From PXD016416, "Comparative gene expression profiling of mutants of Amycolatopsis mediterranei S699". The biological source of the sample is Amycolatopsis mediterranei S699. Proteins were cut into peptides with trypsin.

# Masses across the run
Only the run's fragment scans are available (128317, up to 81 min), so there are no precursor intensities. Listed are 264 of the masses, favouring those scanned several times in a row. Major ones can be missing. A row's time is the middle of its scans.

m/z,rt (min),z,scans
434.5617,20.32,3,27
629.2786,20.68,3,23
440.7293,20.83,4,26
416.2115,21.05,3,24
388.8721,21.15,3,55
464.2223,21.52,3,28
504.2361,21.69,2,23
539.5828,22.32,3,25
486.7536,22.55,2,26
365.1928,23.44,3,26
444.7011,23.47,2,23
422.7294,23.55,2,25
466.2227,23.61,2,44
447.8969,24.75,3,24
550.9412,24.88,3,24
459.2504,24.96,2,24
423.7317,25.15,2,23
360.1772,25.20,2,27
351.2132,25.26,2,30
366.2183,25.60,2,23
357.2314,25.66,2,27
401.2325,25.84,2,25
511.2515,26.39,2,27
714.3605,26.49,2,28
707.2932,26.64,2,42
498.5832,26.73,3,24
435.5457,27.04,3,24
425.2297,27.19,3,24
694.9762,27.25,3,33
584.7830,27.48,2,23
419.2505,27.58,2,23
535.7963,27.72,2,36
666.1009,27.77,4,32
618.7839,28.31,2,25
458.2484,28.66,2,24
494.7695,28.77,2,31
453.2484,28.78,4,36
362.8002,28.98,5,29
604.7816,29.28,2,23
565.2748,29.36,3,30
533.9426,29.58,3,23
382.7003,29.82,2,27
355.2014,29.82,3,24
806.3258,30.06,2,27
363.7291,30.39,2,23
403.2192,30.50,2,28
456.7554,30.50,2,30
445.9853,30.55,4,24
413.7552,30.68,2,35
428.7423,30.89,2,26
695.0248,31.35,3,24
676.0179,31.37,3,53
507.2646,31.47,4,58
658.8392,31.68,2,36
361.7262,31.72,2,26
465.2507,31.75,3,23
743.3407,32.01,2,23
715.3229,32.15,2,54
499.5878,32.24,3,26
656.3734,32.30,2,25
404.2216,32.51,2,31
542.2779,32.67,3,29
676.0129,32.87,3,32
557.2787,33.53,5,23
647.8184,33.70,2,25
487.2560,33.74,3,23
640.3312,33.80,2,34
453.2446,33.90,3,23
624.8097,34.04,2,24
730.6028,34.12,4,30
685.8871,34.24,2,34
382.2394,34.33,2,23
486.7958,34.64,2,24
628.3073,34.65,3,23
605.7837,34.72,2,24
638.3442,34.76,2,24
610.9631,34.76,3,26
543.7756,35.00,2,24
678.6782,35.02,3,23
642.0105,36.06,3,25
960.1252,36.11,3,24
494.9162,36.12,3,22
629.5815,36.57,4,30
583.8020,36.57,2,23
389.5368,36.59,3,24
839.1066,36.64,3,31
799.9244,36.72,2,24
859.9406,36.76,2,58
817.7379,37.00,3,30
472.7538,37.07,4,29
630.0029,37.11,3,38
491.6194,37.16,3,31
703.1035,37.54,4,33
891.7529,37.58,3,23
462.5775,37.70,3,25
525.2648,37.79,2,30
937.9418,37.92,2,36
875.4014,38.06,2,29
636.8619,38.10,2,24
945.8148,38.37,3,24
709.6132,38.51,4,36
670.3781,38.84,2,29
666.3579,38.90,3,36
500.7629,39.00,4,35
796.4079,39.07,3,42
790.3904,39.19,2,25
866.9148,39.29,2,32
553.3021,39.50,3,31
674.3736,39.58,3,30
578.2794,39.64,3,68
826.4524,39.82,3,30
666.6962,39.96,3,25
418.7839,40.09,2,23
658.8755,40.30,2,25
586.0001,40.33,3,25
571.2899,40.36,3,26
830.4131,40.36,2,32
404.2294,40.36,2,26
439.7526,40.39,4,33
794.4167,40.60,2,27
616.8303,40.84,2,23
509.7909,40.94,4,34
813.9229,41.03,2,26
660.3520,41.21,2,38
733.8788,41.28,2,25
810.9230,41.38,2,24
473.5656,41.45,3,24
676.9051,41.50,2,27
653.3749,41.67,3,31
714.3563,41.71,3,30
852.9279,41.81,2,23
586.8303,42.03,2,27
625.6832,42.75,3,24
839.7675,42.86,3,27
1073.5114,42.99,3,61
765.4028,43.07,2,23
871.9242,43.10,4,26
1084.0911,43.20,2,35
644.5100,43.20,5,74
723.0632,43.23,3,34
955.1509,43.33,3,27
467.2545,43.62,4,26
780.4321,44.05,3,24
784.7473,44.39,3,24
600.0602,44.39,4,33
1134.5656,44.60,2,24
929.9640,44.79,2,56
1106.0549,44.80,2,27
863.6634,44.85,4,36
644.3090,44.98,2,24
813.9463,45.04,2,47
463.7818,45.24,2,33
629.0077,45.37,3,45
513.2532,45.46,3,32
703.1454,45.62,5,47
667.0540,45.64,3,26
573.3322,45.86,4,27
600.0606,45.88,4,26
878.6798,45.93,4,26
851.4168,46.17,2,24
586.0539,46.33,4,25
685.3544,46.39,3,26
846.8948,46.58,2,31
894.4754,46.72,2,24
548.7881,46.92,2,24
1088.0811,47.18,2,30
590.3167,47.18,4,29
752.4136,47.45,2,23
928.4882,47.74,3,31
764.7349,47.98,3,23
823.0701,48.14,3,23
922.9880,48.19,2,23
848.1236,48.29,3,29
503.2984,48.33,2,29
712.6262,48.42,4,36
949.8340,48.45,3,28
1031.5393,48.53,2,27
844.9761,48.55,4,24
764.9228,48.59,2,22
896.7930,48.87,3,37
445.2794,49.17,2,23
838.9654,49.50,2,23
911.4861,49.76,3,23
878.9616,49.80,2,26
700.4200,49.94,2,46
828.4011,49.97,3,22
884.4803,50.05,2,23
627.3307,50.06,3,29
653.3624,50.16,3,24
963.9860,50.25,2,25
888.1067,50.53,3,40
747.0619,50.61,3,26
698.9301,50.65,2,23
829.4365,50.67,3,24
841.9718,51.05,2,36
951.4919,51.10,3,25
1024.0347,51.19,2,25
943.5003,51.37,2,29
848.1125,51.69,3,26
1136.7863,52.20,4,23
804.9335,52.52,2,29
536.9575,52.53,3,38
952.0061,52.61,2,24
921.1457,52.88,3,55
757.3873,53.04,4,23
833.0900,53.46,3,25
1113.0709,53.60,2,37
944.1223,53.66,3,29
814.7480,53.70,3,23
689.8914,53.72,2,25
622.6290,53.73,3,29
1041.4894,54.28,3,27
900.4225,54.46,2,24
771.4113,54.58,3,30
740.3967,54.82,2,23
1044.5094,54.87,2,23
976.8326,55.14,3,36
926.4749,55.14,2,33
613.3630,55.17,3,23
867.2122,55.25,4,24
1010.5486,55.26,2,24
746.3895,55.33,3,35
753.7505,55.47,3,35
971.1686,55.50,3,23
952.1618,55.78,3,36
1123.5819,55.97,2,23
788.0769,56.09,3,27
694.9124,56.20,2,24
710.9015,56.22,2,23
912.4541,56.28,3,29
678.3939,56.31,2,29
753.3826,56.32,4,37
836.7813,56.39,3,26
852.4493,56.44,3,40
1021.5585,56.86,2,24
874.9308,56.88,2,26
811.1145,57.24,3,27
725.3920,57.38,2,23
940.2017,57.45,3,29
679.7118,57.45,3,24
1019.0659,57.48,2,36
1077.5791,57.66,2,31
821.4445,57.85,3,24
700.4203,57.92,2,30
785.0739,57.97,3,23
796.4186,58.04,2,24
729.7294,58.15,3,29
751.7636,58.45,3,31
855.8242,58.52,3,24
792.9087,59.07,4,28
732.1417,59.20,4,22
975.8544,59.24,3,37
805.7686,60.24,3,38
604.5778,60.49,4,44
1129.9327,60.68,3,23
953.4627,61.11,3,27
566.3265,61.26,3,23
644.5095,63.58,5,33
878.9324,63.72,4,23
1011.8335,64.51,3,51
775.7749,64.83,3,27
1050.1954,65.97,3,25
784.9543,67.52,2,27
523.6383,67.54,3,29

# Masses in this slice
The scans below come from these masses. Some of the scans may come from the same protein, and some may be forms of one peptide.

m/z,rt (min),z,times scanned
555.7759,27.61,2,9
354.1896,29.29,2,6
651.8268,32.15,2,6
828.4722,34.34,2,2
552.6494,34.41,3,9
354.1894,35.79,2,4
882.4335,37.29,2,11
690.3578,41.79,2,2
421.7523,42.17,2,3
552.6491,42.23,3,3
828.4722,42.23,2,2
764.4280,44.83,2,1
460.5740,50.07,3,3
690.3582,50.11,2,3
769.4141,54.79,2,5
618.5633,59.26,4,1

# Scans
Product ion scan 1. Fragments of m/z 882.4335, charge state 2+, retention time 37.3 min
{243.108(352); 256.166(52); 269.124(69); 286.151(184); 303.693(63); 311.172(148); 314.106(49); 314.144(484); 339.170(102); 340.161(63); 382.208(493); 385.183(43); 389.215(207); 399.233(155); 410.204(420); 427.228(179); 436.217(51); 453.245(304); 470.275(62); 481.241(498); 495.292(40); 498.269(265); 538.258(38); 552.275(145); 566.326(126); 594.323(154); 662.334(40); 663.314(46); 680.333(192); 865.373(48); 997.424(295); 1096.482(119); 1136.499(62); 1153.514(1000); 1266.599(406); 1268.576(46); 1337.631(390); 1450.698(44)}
Peak labels:
mz,ion
389.215,y3 +NQK
552.275,y4 +Y
680.333,y5 +Q
997.424,y8 +DSD
1096.482,y9 +V
1153.514,y10 +G
1266.599,y11 +I
1337.631,y12 +A
1450.698,y13 +L
243.108,b3 +AGN
314.144,b4 +A
427.228,b5 +L
498.269,b6 +A
663.314,y5-17
865.373,y7-17
1136.499,y10-17
410.204,b5-17
481.241,b6-17
594.323,b7-17
286.151,a4
399.233,a5
256.166,internal-ALA
Top hit: AGNALAIGVDSDQYNQK - almost certain
From: ABC transporter substrate-binding protein (RAM_04365, A0A9R0NRM1)

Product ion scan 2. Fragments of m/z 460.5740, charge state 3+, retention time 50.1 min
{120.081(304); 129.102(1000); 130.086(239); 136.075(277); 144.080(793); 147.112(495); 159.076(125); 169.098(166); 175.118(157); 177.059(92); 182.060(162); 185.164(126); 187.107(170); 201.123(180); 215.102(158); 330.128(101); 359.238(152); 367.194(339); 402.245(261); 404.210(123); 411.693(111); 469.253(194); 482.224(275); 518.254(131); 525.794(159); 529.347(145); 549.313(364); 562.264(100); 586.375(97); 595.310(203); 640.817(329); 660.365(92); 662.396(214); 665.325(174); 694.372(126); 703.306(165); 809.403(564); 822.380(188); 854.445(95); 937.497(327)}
Peak labels:
mz,ion
147.112,y1 +K
367.194,y3 +GY
482.224,y4 +D
595.310,y5 +L
694.372,y6 +V
809.403,y7 +D
937.497,y8 +K
469.253,y8^2
525.794,y9^2 +I
640.817,y11^2 +DD
215.102,b2 +VD
330.128,b3 +D
129.102,y1-18
130.086,y1-17
187.107,a2
136.075,immonium Y
Top hit: VDDIKDVLDGYK - almost certain
From: ABC transporter substrate-binding protein (RAM_04365, A0A9R0NRM1)

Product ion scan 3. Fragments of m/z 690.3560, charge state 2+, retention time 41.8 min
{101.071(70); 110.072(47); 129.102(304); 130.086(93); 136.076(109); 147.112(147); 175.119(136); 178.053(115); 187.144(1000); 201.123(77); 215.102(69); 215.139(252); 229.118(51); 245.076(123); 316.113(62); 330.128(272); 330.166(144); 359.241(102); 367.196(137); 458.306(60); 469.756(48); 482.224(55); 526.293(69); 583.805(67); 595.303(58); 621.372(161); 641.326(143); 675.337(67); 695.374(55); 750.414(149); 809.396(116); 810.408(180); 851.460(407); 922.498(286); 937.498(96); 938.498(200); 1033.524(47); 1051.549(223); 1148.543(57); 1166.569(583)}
The same neutral mass as scan 2, in a different charge state, but 8 min earlier. The peaks in common include that scan's b2, b3, y1, y3, y4, y5, y7 and y8.
Peak labels:
mz,ion
147.112,y1 +K
367.196,y3 +GY
482.224,y4 +D
595.303,y5 +L
809.396,y7 +DV
937.498,y8 +K
215.102,b2 +VD
330.128,b3 +D
129.102,y1-18
130.086,y1-17
136.076,immonium Y
Top hit: VDDIKDVLDGYK - almost certain
From: ABC transporter substrate-binding protein (RAM_04365, A0A9R0NRM1)
Probably mixed in: TLDEATEYVALR, charge 2, m/z 690.86; its peaks: y1 175.119, b2 215.139, b3 330.166, y3 359.241, y4 458.306, y5 621.372, y6 750.414, y7 851.460, y8 922.498, y10 1166.569

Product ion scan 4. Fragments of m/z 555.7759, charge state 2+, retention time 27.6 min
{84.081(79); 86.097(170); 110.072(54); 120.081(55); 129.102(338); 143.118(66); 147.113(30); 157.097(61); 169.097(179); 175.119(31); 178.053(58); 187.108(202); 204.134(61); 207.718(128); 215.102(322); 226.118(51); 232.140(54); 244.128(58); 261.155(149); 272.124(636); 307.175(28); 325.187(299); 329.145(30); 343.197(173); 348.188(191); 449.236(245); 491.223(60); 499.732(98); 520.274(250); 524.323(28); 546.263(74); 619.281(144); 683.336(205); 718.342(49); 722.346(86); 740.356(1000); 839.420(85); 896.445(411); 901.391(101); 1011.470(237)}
Peak labels:
mz,ion
147.113,y1 +K
204.134,y2 +G
261.155,y3 +G
348.188,y4 +S
449.236,y5 +T
520.274,y6 +A
683.336,y7 +Y
740.356,y8 +G
839.420,y9 +V
896.445,y10 +G
1011.470,y11 +D
215.102,b2 +VD
272.124,b3 +G
129.102,y1-18
722.346,y8-18
187.108,a2
244.128,a3
157.097,internal-GV
329.145,internal-DGVG
84.081,immonium K-17
Top hit: VDGVGYATSGGK - almost certain
From: ABC transporter substrate-binding protein (RAM_04365, A0A9R0NRM1)

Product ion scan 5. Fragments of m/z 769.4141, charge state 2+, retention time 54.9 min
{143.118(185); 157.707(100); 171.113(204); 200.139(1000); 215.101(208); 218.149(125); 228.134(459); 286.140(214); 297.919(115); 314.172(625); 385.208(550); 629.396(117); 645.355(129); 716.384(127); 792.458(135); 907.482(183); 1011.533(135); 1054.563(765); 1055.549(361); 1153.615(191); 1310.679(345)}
Peak labels:
mz,ion
218.149,y2 +AK
629.396,y6
792.458,y7 +Y
907.482,y8 +D
1054.563,y9 +F
1153.615,y10 +V
215.101,b2 +VD
314.172,b3 +V
385.208,b4 +A
200.139,y2-18
143.118,internal-VA-28
171.113,internal-VA
286.140,internal-DVA
Top hit: VDVAVFDYIQAVAK - almost certain
From: ABC transporter substrate-binding protein (RAM_04365, A0A9R0NRM1)

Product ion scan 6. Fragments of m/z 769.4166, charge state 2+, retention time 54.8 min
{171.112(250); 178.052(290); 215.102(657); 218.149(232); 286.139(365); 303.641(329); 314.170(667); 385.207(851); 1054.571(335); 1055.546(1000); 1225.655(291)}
The same precursor as scan 5 and at about the same time. Recurring here: scan 5's b2, b3, b4 and y2.
Peak labels:
mz,ion
218.149,y2 +AK
215.102,b2 +VD
314.170,b3 +V
385.207,b4 +A
171.112,internal-VA
286.139,internal-DVA
Top hit: VDVAVFDYIQAVAK - highly likely
From: ABC transporter substrate-binding protein (RAM_04365, A0A9R0NRM1)

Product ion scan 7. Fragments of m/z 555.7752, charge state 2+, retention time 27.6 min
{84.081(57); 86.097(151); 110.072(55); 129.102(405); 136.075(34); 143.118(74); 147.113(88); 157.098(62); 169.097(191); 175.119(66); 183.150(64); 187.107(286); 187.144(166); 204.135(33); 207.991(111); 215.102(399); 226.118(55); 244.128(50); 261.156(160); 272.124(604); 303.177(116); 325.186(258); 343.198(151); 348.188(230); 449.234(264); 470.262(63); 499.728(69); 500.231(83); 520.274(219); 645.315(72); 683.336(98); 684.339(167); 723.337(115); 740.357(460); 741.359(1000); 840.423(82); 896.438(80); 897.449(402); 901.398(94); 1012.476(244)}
The same precursor as scan 4 and at about the same time. Recurring here: scan 4's y1, y2, y3, y4, y5, y6, y7 and y8.
Peak labels:
mz,ion
147.113,y1 +K
204.135,y2 +G
261.156,y3 +G
348.188,y4 +S
449.234,y5 +T
520.274,y6 +A
683.336,y7 +Y
740.357,y8 +G
215.102,b2 +VD
272.124,b3 +G
129.102,y1-18
723.337,y8-17
187.107,a2
244.128,a3
157.098,internal-GV
84.081,immonium K-17
136.075,immonium Y
Top hit: VDGVGYATSGGK - almost certain
From: ABC transporter substrate-binding protein (RAM_04365, A0A9R0NRM1)

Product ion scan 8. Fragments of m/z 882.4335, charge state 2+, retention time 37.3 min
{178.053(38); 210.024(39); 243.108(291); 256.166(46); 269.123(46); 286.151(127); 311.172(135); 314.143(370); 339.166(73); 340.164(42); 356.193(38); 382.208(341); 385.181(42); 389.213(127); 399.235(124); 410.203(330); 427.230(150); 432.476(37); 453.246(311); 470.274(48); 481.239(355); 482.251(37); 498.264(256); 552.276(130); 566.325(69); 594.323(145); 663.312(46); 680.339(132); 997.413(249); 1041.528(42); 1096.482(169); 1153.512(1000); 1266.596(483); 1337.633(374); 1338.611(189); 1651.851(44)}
Same precursor as scan 1 and at about the same time. Recurring here: scan 1's y3, y4, y5, y8, y9, y10, y11 and y12.
Peak labels:
mz,ion
389.213,y3 +NQK
552.276,y4 +Y
680.339,y5 +Q
997.413,y8 +DSD
1096.482,y9 +V
1153.512,y10 +G
1266.596,y11 +I
1337.633,y12 +A
243.108,b3 +AGN
314.143,b4 +A
427.230,b5 +L
498.264,b6 +A
663.312,y5-17
410.203,b5-17
481.239,b6-17
594.323,b7-17
286.151,a4
399.235,a5
470.274,a6
256.166,internal-ALA
356.193,internal-GNAL
Top hit: AGNALAIGVDSDQYNQK - almost certain
From: ABC transporter substrate-binding protein (RAM_04365, A0A9R0NRM1)

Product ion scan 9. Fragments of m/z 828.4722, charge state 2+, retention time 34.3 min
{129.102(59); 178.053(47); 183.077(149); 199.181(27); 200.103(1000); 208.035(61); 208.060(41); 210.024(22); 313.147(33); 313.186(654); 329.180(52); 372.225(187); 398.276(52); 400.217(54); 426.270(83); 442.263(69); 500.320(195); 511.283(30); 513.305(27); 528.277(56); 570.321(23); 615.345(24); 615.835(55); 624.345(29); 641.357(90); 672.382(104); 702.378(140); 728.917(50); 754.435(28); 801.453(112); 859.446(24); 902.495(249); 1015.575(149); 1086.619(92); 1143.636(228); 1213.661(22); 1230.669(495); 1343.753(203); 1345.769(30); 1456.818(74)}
Peak labels:
mz,ion
372.225,y3 +PQK
500.320,y4 +K
615.345,y5 +D
702.378,y6 +S
801.453,y7 +V
902.495,y8 +T
1015.575,y9 +I
1086.619,y10 +A
1143.636,y11 +G
1230.669,y12 +S
615.835,y12^2
1343.753,y13 +I
672.382,y13^2
1456.818,y14 +I
728.917,y14^2
200.103,b2 +AQ
313.186,b3 +I
426.270,b4 +I
513.305,b5 +S
570.321,b6 +G
641.357,b7 +A
754.435,b8 +I
129.102,y1-18
183.077,b2-17
624.345,b7-17
398.276,a4
329.180,internal-ISGA
442.263,internal-QIIS
Top hit: AQIISGAITVSDKPQK - almost certain
From: ABC transporter substrate-binding protein (RAM_04365, A0A9R0NRM1)

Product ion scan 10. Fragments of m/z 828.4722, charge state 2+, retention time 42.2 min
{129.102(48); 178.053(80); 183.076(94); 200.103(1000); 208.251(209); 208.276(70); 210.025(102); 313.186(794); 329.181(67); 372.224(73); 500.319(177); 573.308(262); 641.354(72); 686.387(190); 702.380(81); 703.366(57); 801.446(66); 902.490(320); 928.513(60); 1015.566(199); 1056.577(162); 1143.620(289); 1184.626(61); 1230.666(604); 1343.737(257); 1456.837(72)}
The same precursor as scan 9, but 8 min later. The peaks in common include that scan's y6, y7, y8, y9, y11, y12, y13 and y14.
Peak labels:
mz,ion
372.224,y3 +PQK
500.319,y4 +K
702.380,y6 +SD
801.446,y7 +V
902.490,y8 +T
1015.566,y9 +I
1143.620,y11 +GA
1230.666,y12 +S
1343.737,y13 +I
1456.837,y14 +I
200.103,b2 +AQ
313.186,b3 +I
641.354,b7
129.102,y1-18
183.076,b2-17
329.181,internal-ISGA
Top hit: AQIISGAITVSDKPQK - almost certain
From: ABC transporter substrate-binding protein (RAM_04365, A0A9R0NRM1)

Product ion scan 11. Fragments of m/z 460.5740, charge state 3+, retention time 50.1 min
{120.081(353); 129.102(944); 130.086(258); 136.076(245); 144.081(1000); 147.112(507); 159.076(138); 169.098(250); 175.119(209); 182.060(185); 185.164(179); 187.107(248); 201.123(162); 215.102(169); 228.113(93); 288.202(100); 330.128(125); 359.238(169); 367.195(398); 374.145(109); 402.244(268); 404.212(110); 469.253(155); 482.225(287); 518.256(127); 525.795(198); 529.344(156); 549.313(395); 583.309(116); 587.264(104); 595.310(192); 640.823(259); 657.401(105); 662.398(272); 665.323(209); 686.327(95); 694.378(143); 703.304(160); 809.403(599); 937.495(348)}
Same precursor as scan 2 and at about the same time. Shared peaks include that scan's y4, y5, y6, y7, y8, y8^2, y9^2 and y11^2.
Peak labels:
mz,ion
147.112,y1 +K
367.195,y3 +GY
482.225,y4 +D
595.310,y5 +L
694.378,y6 +V
809.403,y7 +D
937.495,y8 +K
469.253,y8^2
525.795,y9^2 +I
583.309,y10^2 +D
640.823,y11^2 +D
215.102,b2 +VD
330.128,b3 +D
686.327,b6 +IKD
129.102,y1-18
130.086,y1-17
187.107,a2
136.076,immonium Y
Top hit: VDDIKDVLDGYK - almost certain
From: ABC transporter substrate-binding protein (RAM_04365, A0A9R0NRM1)

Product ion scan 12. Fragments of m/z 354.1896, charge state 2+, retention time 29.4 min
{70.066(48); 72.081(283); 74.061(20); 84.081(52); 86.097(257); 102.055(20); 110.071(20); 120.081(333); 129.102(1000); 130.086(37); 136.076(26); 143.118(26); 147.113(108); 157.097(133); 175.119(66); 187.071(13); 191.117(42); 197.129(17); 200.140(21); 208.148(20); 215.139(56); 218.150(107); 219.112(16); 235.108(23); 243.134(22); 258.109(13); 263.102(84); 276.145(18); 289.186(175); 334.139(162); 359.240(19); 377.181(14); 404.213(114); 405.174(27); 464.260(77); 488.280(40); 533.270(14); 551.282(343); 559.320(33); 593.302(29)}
Peak labels:
mz,ion
147.113,y1 +K
218.150,y2 +A
289.186,y3 +A
404.213,y4 +D
551.282,y5 +F
276.145,y5^2
157.097,b2 +GV
130.086,y1-17
200.140,y2-18
533.270,y5-18
129.102,a2
187.071,internal-DA
235.108,internal-FD-28
258.109,internal-DAA
263.102,internal-FD
334.139,internal-FDA
405.174,internal-FDAA
72.081,immonium V
84.081,immonium K-17
120.081,immonium F
Top hit: GVFDAAK - highly likely
From: ABC transporter substrate-binding protein (RAM_04365, A0A9R0NRM1)

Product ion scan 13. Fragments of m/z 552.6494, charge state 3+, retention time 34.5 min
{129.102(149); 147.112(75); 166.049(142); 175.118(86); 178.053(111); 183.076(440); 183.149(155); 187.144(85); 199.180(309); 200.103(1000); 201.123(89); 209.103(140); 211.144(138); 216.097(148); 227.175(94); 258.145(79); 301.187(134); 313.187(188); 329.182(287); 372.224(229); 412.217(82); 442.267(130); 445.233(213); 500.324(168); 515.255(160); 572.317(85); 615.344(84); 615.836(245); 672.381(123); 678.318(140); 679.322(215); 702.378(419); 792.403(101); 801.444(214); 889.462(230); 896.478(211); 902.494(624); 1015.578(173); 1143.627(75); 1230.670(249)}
Same neutral mass as scan 9, in a different charge state and at about the same time. The peaks in common include that scan's y6, y7, y8, y9, y11, y12, y12^2 and y13^2.
Peak labels:
mz,ion
147.112,y1 +K
372.224,y3 +PQ
500.324,y4 +K
615.344,y5 +D
702.378,y6 +S
801.444,y7 +V
902.494,y8 +T
1015.578,y9 +I
1143.627,y11 +GA
572.317,y11^2
1230.670,y12 +S
615.836,y12^2
672.381,y13^2 +I
200.103,b2 +AQ
313.187,b3 +I
129.102,y1-18
258.145,y2-17
183.076,b2-17
199.180,internal-II-28
201.123,internal-IS
216.097,internal-SGA
227.175,internal-II
329.182,internal-ISGA
442.267,internal-QIIS
Top hit: AQIISGAITVSDKPQK - almost certain
From: ABC transporter substrate-binding protein (RAM_04365, A0A9R0NRM1)

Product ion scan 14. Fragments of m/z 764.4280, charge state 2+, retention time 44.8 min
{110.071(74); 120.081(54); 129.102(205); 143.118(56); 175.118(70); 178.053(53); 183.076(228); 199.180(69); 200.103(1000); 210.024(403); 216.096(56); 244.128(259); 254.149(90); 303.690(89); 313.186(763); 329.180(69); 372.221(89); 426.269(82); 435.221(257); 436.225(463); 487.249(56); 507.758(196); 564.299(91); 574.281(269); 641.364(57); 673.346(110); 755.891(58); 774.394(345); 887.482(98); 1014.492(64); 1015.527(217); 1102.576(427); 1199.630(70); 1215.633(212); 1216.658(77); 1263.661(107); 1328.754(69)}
Compared with scan 13, the neutral mass is about 128.08 Da lighter. Shared peaks include scan 13's b2 and b3. Shifted by that mass: scan 13's y5 to 487.249 (y4 here), y6 to 574.281 (y5 here), y7 to 673.346 (y6 here), y8 to 774.394 (y7 here), y9 to 887.482 (y8 here).
Peak labels:
mz,ion
244.128,y2 +PQ
372.221,y3 +K
487.249,y4 +D
574.281,y5 +S
673.346,y6 +V
774.394,y7 +T
887.482,y8 +I
1015.527,y10 +GA
1102.576,y11 +S
1328.754,y13 +II
200.103,b2 +AQ
313.186,b3 +I
426.269,b4 +I
641.364,b7 +SGA
183.076,b2-17
216.096,internal-SGA
329.180,internal-ISGA
Top hit: AQIISGAITVSDKPQ - highly likely
From: ABC transporter substrate-binding protein (RAM_04365, A0A9R0NRM1)

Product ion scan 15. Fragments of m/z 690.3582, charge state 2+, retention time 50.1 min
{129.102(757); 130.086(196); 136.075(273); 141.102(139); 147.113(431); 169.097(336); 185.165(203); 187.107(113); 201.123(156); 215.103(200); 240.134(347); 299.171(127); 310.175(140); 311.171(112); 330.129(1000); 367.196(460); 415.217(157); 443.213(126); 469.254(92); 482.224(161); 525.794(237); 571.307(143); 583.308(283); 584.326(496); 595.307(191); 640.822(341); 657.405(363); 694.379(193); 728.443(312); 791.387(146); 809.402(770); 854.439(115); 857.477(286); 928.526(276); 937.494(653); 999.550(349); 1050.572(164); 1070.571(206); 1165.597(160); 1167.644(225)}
The same neutral mass as scan 2, at another charge and at about the same time. The peaks in common include scan 2's y4, y5, y6, y7, y8, y8^2, y9^2 and y11^2.
Peak labels:
mz,ion
147.113,y1 +K
310.175,y2 +Y
367.196,y3 +G
482.224,y4 +D
595.307,y5 +L
694.379,y6 +V
809.402,y7 +D
937.494,y8 +K
469.254,y8^2
1050.572,y9 +I
525.794,y9^2
1165.597,y10 +D
583.308,y10^2
640.822,y11^2 +D
215.103,b2 +VD
330.129,b3 +D
443.213,b4 +I
571.307,b5 +K
129.102,y1-18
130.086,y1-17
791.387,y7-18
187.107,a2
415.217,a4
136.075,immonium Y
Top hit: VDDIKDVLDGYK - almost certain
From: ABC transporter substrate-binding protein (RAM_04365, A0A9R0NRM1)
Probably mixed in: VLPAAAEAGAGIIAR, charge 2, m/z 690.40; its peaks: y7 657.405, y8 728.443, y9 857.477, y10 928.526, y11 999.550, y13 1167.644

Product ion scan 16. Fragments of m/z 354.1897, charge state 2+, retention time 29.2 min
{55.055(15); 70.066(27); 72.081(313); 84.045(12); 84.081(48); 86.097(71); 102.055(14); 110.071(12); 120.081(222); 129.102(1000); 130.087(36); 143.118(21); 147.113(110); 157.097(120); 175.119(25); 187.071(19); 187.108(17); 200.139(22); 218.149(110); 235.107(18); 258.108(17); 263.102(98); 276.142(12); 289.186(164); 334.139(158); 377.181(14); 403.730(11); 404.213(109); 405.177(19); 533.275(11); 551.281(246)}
The same precursor as scan 12 and at about the same time. Shared peaks include scan 12's b2, y1, y2, y3, y4, y5 and y5^2.
Peak labels:
mz,ion
147.113,y1 +K
218.149,y2 +A
289.186,y3 +A
404.213,y4 +D
551.281,y5 +F
276.142,y5^2
157.097,b2 +GV
130.087,y1-17
200.139,y2-18
533.275,y5-18
129.102,a2
187.071,internal-DA
235.107,internal-FD-28
258.108,internal-DAA
263.102,internal-FD
334.139,internal-FDA
405.177,internal-FDAA
72.081,immonium V
84.081,immonium K-17
120.081,immonium F
Top hit: GVFDAAK - highly likely
From: ABC transporter substrate-binding protein (RAM_04365, A0A9R0NRM1)

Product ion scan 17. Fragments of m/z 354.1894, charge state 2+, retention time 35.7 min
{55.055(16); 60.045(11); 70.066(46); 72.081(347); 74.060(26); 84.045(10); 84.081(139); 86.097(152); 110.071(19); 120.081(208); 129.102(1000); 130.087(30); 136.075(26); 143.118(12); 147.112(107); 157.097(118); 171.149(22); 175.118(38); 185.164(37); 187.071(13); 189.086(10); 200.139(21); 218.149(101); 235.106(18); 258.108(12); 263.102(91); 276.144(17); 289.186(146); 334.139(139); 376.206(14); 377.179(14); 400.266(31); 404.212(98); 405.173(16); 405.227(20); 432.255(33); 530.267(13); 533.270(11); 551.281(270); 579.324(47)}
Same precursor as scan 12, but 6 min later. The peaks in common include scan 12's b2, y1, y2, y3, y4, y5 and y5^2.
Peak labels:
mz,ion
147.112,y1 +K
218.149,y2 +A
289.186,y3 +A
404.212,y4 +D
551.281,y5 +F
276.144,y5^2
157.097,b2 +GV
130.087,y1-17
200.139,y2-18
533.270,y5-18
129.102,a2
187.071,internal-DA
235.106,internal-FD-28
258.108,internal-DAA
263.102,internal-FD
334.139,internal-FDA
405.173,internal-FDAA
72.081,immonium V
84.081,immonium K-17
120.081,immonium F
Top hit: GVFDAAK - highly likely
From: ABC transporter substrate-binding protein (RAM_04365, A0A9R0NRM1)

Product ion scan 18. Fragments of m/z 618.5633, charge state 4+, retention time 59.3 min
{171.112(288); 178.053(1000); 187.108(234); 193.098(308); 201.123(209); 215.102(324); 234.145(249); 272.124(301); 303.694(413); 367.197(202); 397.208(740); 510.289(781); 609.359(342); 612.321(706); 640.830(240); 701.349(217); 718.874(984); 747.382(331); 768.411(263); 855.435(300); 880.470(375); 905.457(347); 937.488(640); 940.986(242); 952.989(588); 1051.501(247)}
Relative to scan 15, this peptide measures about 1091.52 Da heavier. The peaks in common include scan 15's b2, y3, y8 and y11^2.
Peak labels:
mz,ion
367.197,y3 +GYK
937.488,y8
640.830,y11^2 +DDI
905.457,y17^2
940.986,y18^2 +A
215.102,b2 +VD
272.124,b3 +G
187.108,a2
Top hit: VDGVGYATSGGKVDDIKDVLDGYK - highly likely
From: ABC transporter substrate-binding protein (RAM_04365, A0A9R0NRM1)

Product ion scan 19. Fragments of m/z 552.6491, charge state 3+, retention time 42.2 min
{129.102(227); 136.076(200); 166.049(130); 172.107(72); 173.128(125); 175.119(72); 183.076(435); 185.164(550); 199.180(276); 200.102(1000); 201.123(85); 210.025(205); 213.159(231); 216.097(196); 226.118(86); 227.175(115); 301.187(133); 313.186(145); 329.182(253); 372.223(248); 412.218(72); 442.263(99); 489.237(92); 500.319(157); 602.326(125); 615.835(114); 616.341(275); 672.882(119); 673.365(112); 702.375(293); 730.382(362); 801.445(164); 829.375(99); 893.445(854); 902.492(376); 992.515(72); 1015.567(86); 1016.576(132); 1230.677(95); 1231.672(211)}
Same precursor as scan 13, but 8 min later. Recurring here: that scan's y3, y4, y6, y7, y8, y9, y12 and y12^2.
Peak labels:
mz,ion
372.223,y3 +PQK
500.319,y4 +K
702.375,y6 +SD
801.445,y7 +V
902.492,y8 +T
1015.567,y9 +I
1230.677,y12 +SGA
615.835,y12^2
200.102,b2 +AQ
313.186,b3 +I
129.102,y1-18
183.076,b2-17
172.107,a2
216.097,internal-SGA
329.182,internal-ISGA
442.263,internal-QIIS
Top hit: AQIISGAITVSDKPQK - almost certain
From: ABC transporter substrate-binding protein (RAM_04365, A0A9R0NRM1)

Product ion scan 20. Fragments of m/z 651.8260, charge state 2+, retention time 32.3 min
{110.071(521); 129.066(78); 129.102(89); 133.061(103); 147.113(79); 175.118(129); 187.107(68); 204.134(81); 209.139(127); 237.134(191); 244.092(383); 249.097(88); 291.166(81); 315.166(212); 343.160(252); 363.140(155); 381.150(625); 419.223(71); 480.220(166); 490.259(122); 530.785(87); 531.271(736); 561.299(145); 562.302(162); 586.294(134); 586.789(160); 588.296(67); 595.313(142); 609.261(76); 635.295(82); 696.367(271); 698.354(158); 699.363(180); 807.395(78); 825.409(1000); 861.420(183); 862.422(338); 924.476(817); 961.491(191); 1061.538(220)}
Peak labels:
mz,ion
147.113,y1 +K
204.134,y2 +G
291.166,y3 +S
419.223,y5 +GA
490.259,y6 +A
561.299,y7 +A
698.354,y8 +H
861.420,y9 +Y
129.066,b2 +GA
244.092,b3 +D
343.160,b4 +V
129.102,y1-18
187.107,y2-17
315.166,a4
110.071,immonium H
Top hit: GADVVYHAAGASGK - almost certain
From: ABC transporter substrate-binding protein (RAM_04365, A0A9R0NRM1)
Probably mixed in: DQHVETSVYAR, charge 2, m/z 652.81; its peaks: y1 175.118, b3 381.150, b4 480.220, b5 609.261, y6 696.367, y7 825.409, y8 924.476, y9 1061.538

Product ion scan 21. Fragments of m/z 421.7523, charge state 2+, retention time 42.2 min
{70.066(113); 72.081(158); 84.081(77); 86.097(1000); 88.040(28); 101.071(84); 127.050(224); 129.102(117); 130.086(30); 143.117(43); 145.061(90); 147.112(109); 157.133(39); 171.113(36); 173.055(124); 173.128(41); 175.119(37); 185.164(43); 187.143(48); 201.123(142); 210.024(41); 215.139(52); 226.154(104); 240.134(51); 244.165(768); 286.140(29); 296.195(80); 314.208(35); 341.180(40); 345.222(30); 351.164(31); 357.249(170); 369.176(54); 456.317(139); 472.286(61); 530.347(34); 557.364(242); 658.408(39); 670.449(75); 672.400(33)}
Peak labels:
mz,ion
147.112,y1 +K
244.165,y2 +P
357.249,y3 +L
456.317,y4 +V
557.364,y5 +T
670.449,y6 +L
173.055,b2 +GD
286.140,b3 +L
129.102,y1-18
130.086,y1-17
226.154,y2-18
369.176,b4-18
145.061,a2
173.128,internal-TV-28
187.143,internal-LT-28
201.123,internal-TV
215.139,internal-LT
296.195,internal-LTV-18
314.208,internal-LTV
70.066,immonium P
72.081,immonium V
84.081,immonium K-17
86.097,immonium L/I
88.040,immonium D
Top hit: GDLTVLPK - almost certain
From: ABC transporter substrate-binding protein (RAM_04365, A0A9R0NRM1)

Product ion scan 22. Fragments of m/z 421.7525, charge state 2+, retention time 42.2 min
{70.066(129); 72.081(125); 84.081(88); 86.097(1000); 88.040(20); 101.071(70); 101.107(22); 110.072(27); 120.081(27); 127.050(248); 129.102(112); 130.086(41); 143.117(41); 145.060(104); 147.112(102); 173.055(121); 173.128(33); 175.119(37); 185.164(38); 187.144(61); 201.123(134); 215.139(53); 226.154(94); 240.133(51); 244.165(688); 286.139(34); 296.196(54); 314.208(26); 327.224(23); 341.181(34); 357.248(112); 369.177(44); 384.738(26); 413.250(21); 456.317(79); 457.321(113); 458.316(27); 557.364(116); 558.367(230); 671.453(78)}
The same precursor as scan 21 and at about the same time. Shared peaks include scan 21's b2, b3, y1, y2, y3, y4 and y5.
Peak labels:
mz,ion
147.112,y1 +K
244.165,y2 +P
357.248,y3 +L
456.317,y4 +V
557.364,y5 +T
173.055,b2 +GD
286.139,b3 +L
129.102,y1-18
130.086,y1-17
226.154,y2-18
369.177,b4-18
145.060,a2
173.128,internal-TV-28
187.144,internal-LT-28
201.123,internal-TV
215.139,internal-LT
296.196,internal-LTV-18
314.208,internal-LTV
70.066,immonium P
72.081,immonium V
84.081,immonium K-17
86.097,immonium L/I
88.040,immonium D
101.107,immonium K
Top hit: GDLTVLPK - almost certain
From: ABC transporter substrate-binding protein (RAM_04365, A0A9R0NRM1)

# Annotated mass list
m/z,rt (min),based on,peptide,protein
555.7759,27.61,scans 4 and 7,VDGVGYATSGGK,ABC transporter substrate-binding protein (A0A9R0NRM1)
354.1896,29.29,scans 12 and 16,GVFDAAK,ABC transporter substrate-binding protein (A0A9R0NRM1)
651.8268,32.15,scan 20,GADVVYHAAGASGK,ABC transporter substrate-binding protein (A0A9R0NRM1)
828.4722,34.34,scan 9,AQIISGAITVSDKPQK,ABC transporter substrate-binding protein (A0A9R0NRM1)
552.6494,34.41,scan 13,AQIISGAITVSDKPQK,ABC transporter substrate-binding protein (A0A9R0NRM1)
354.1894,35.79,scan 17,GVFDAAK,ABC transporter substrate-binding protein (A0A9R0NRM1)
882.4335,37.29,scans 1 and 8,AGNALAIGVDSDQYNQK,ABC transporter substrate-binding protein (A0A9R0NRM1)
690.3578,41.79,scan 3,VDDIKDVLDGYK,ABC transporter substrate-binding protein (A0A9R0NRM1)
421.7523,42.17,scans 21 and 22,GDLTVLPK,ABC transporter substrate-binding protein (A0A9R0NRM1)
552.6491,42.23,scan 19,AQIISGAITVSDKPQK,ABC transporter substrate-binding protein (A0A9R0NRM1)
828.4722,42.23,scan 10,AQIISGAITVSDKPQK,ABC transporter substrate-binding protein (A0A9R0NRM1)
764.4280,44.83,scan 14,AQIISGAITVSDKPQ,ABC transporter substrate-binding protein (A0A9R0NRM1)
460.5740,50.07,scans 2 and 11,VDDIKDVLDGYK,ABC transporter substrate-binding protein (A0A9R0NRM1)
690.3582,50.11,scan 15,VDDIKDVLDGYK,ABC transporter substrate-binding protein (A0A9R0NRM1)
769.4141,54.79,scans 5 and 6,VDVAVFDYIQAVAK,ABC transporter substrate-binding protein (A0A9R0NRM1)
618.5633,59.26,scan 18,VDGVGYATSGGKVDDIKDVLDGYK,ABC transporter substrate-binding protein (A0A9R0NRM1)

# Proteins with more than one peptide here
- Scans 1, 2, 3, 4, 5, 6, 7, 8, 9, 10, 11, 12, 13, 14, 15, 16, 17, 18, 19, 20, 21 and 22: 10 peptides of ABC transporter substrate-binding protein (RAM_04365, A0A9R0NRM1). These scans cover residues 260-297, 314-335 and 341-380 of its 380 residues.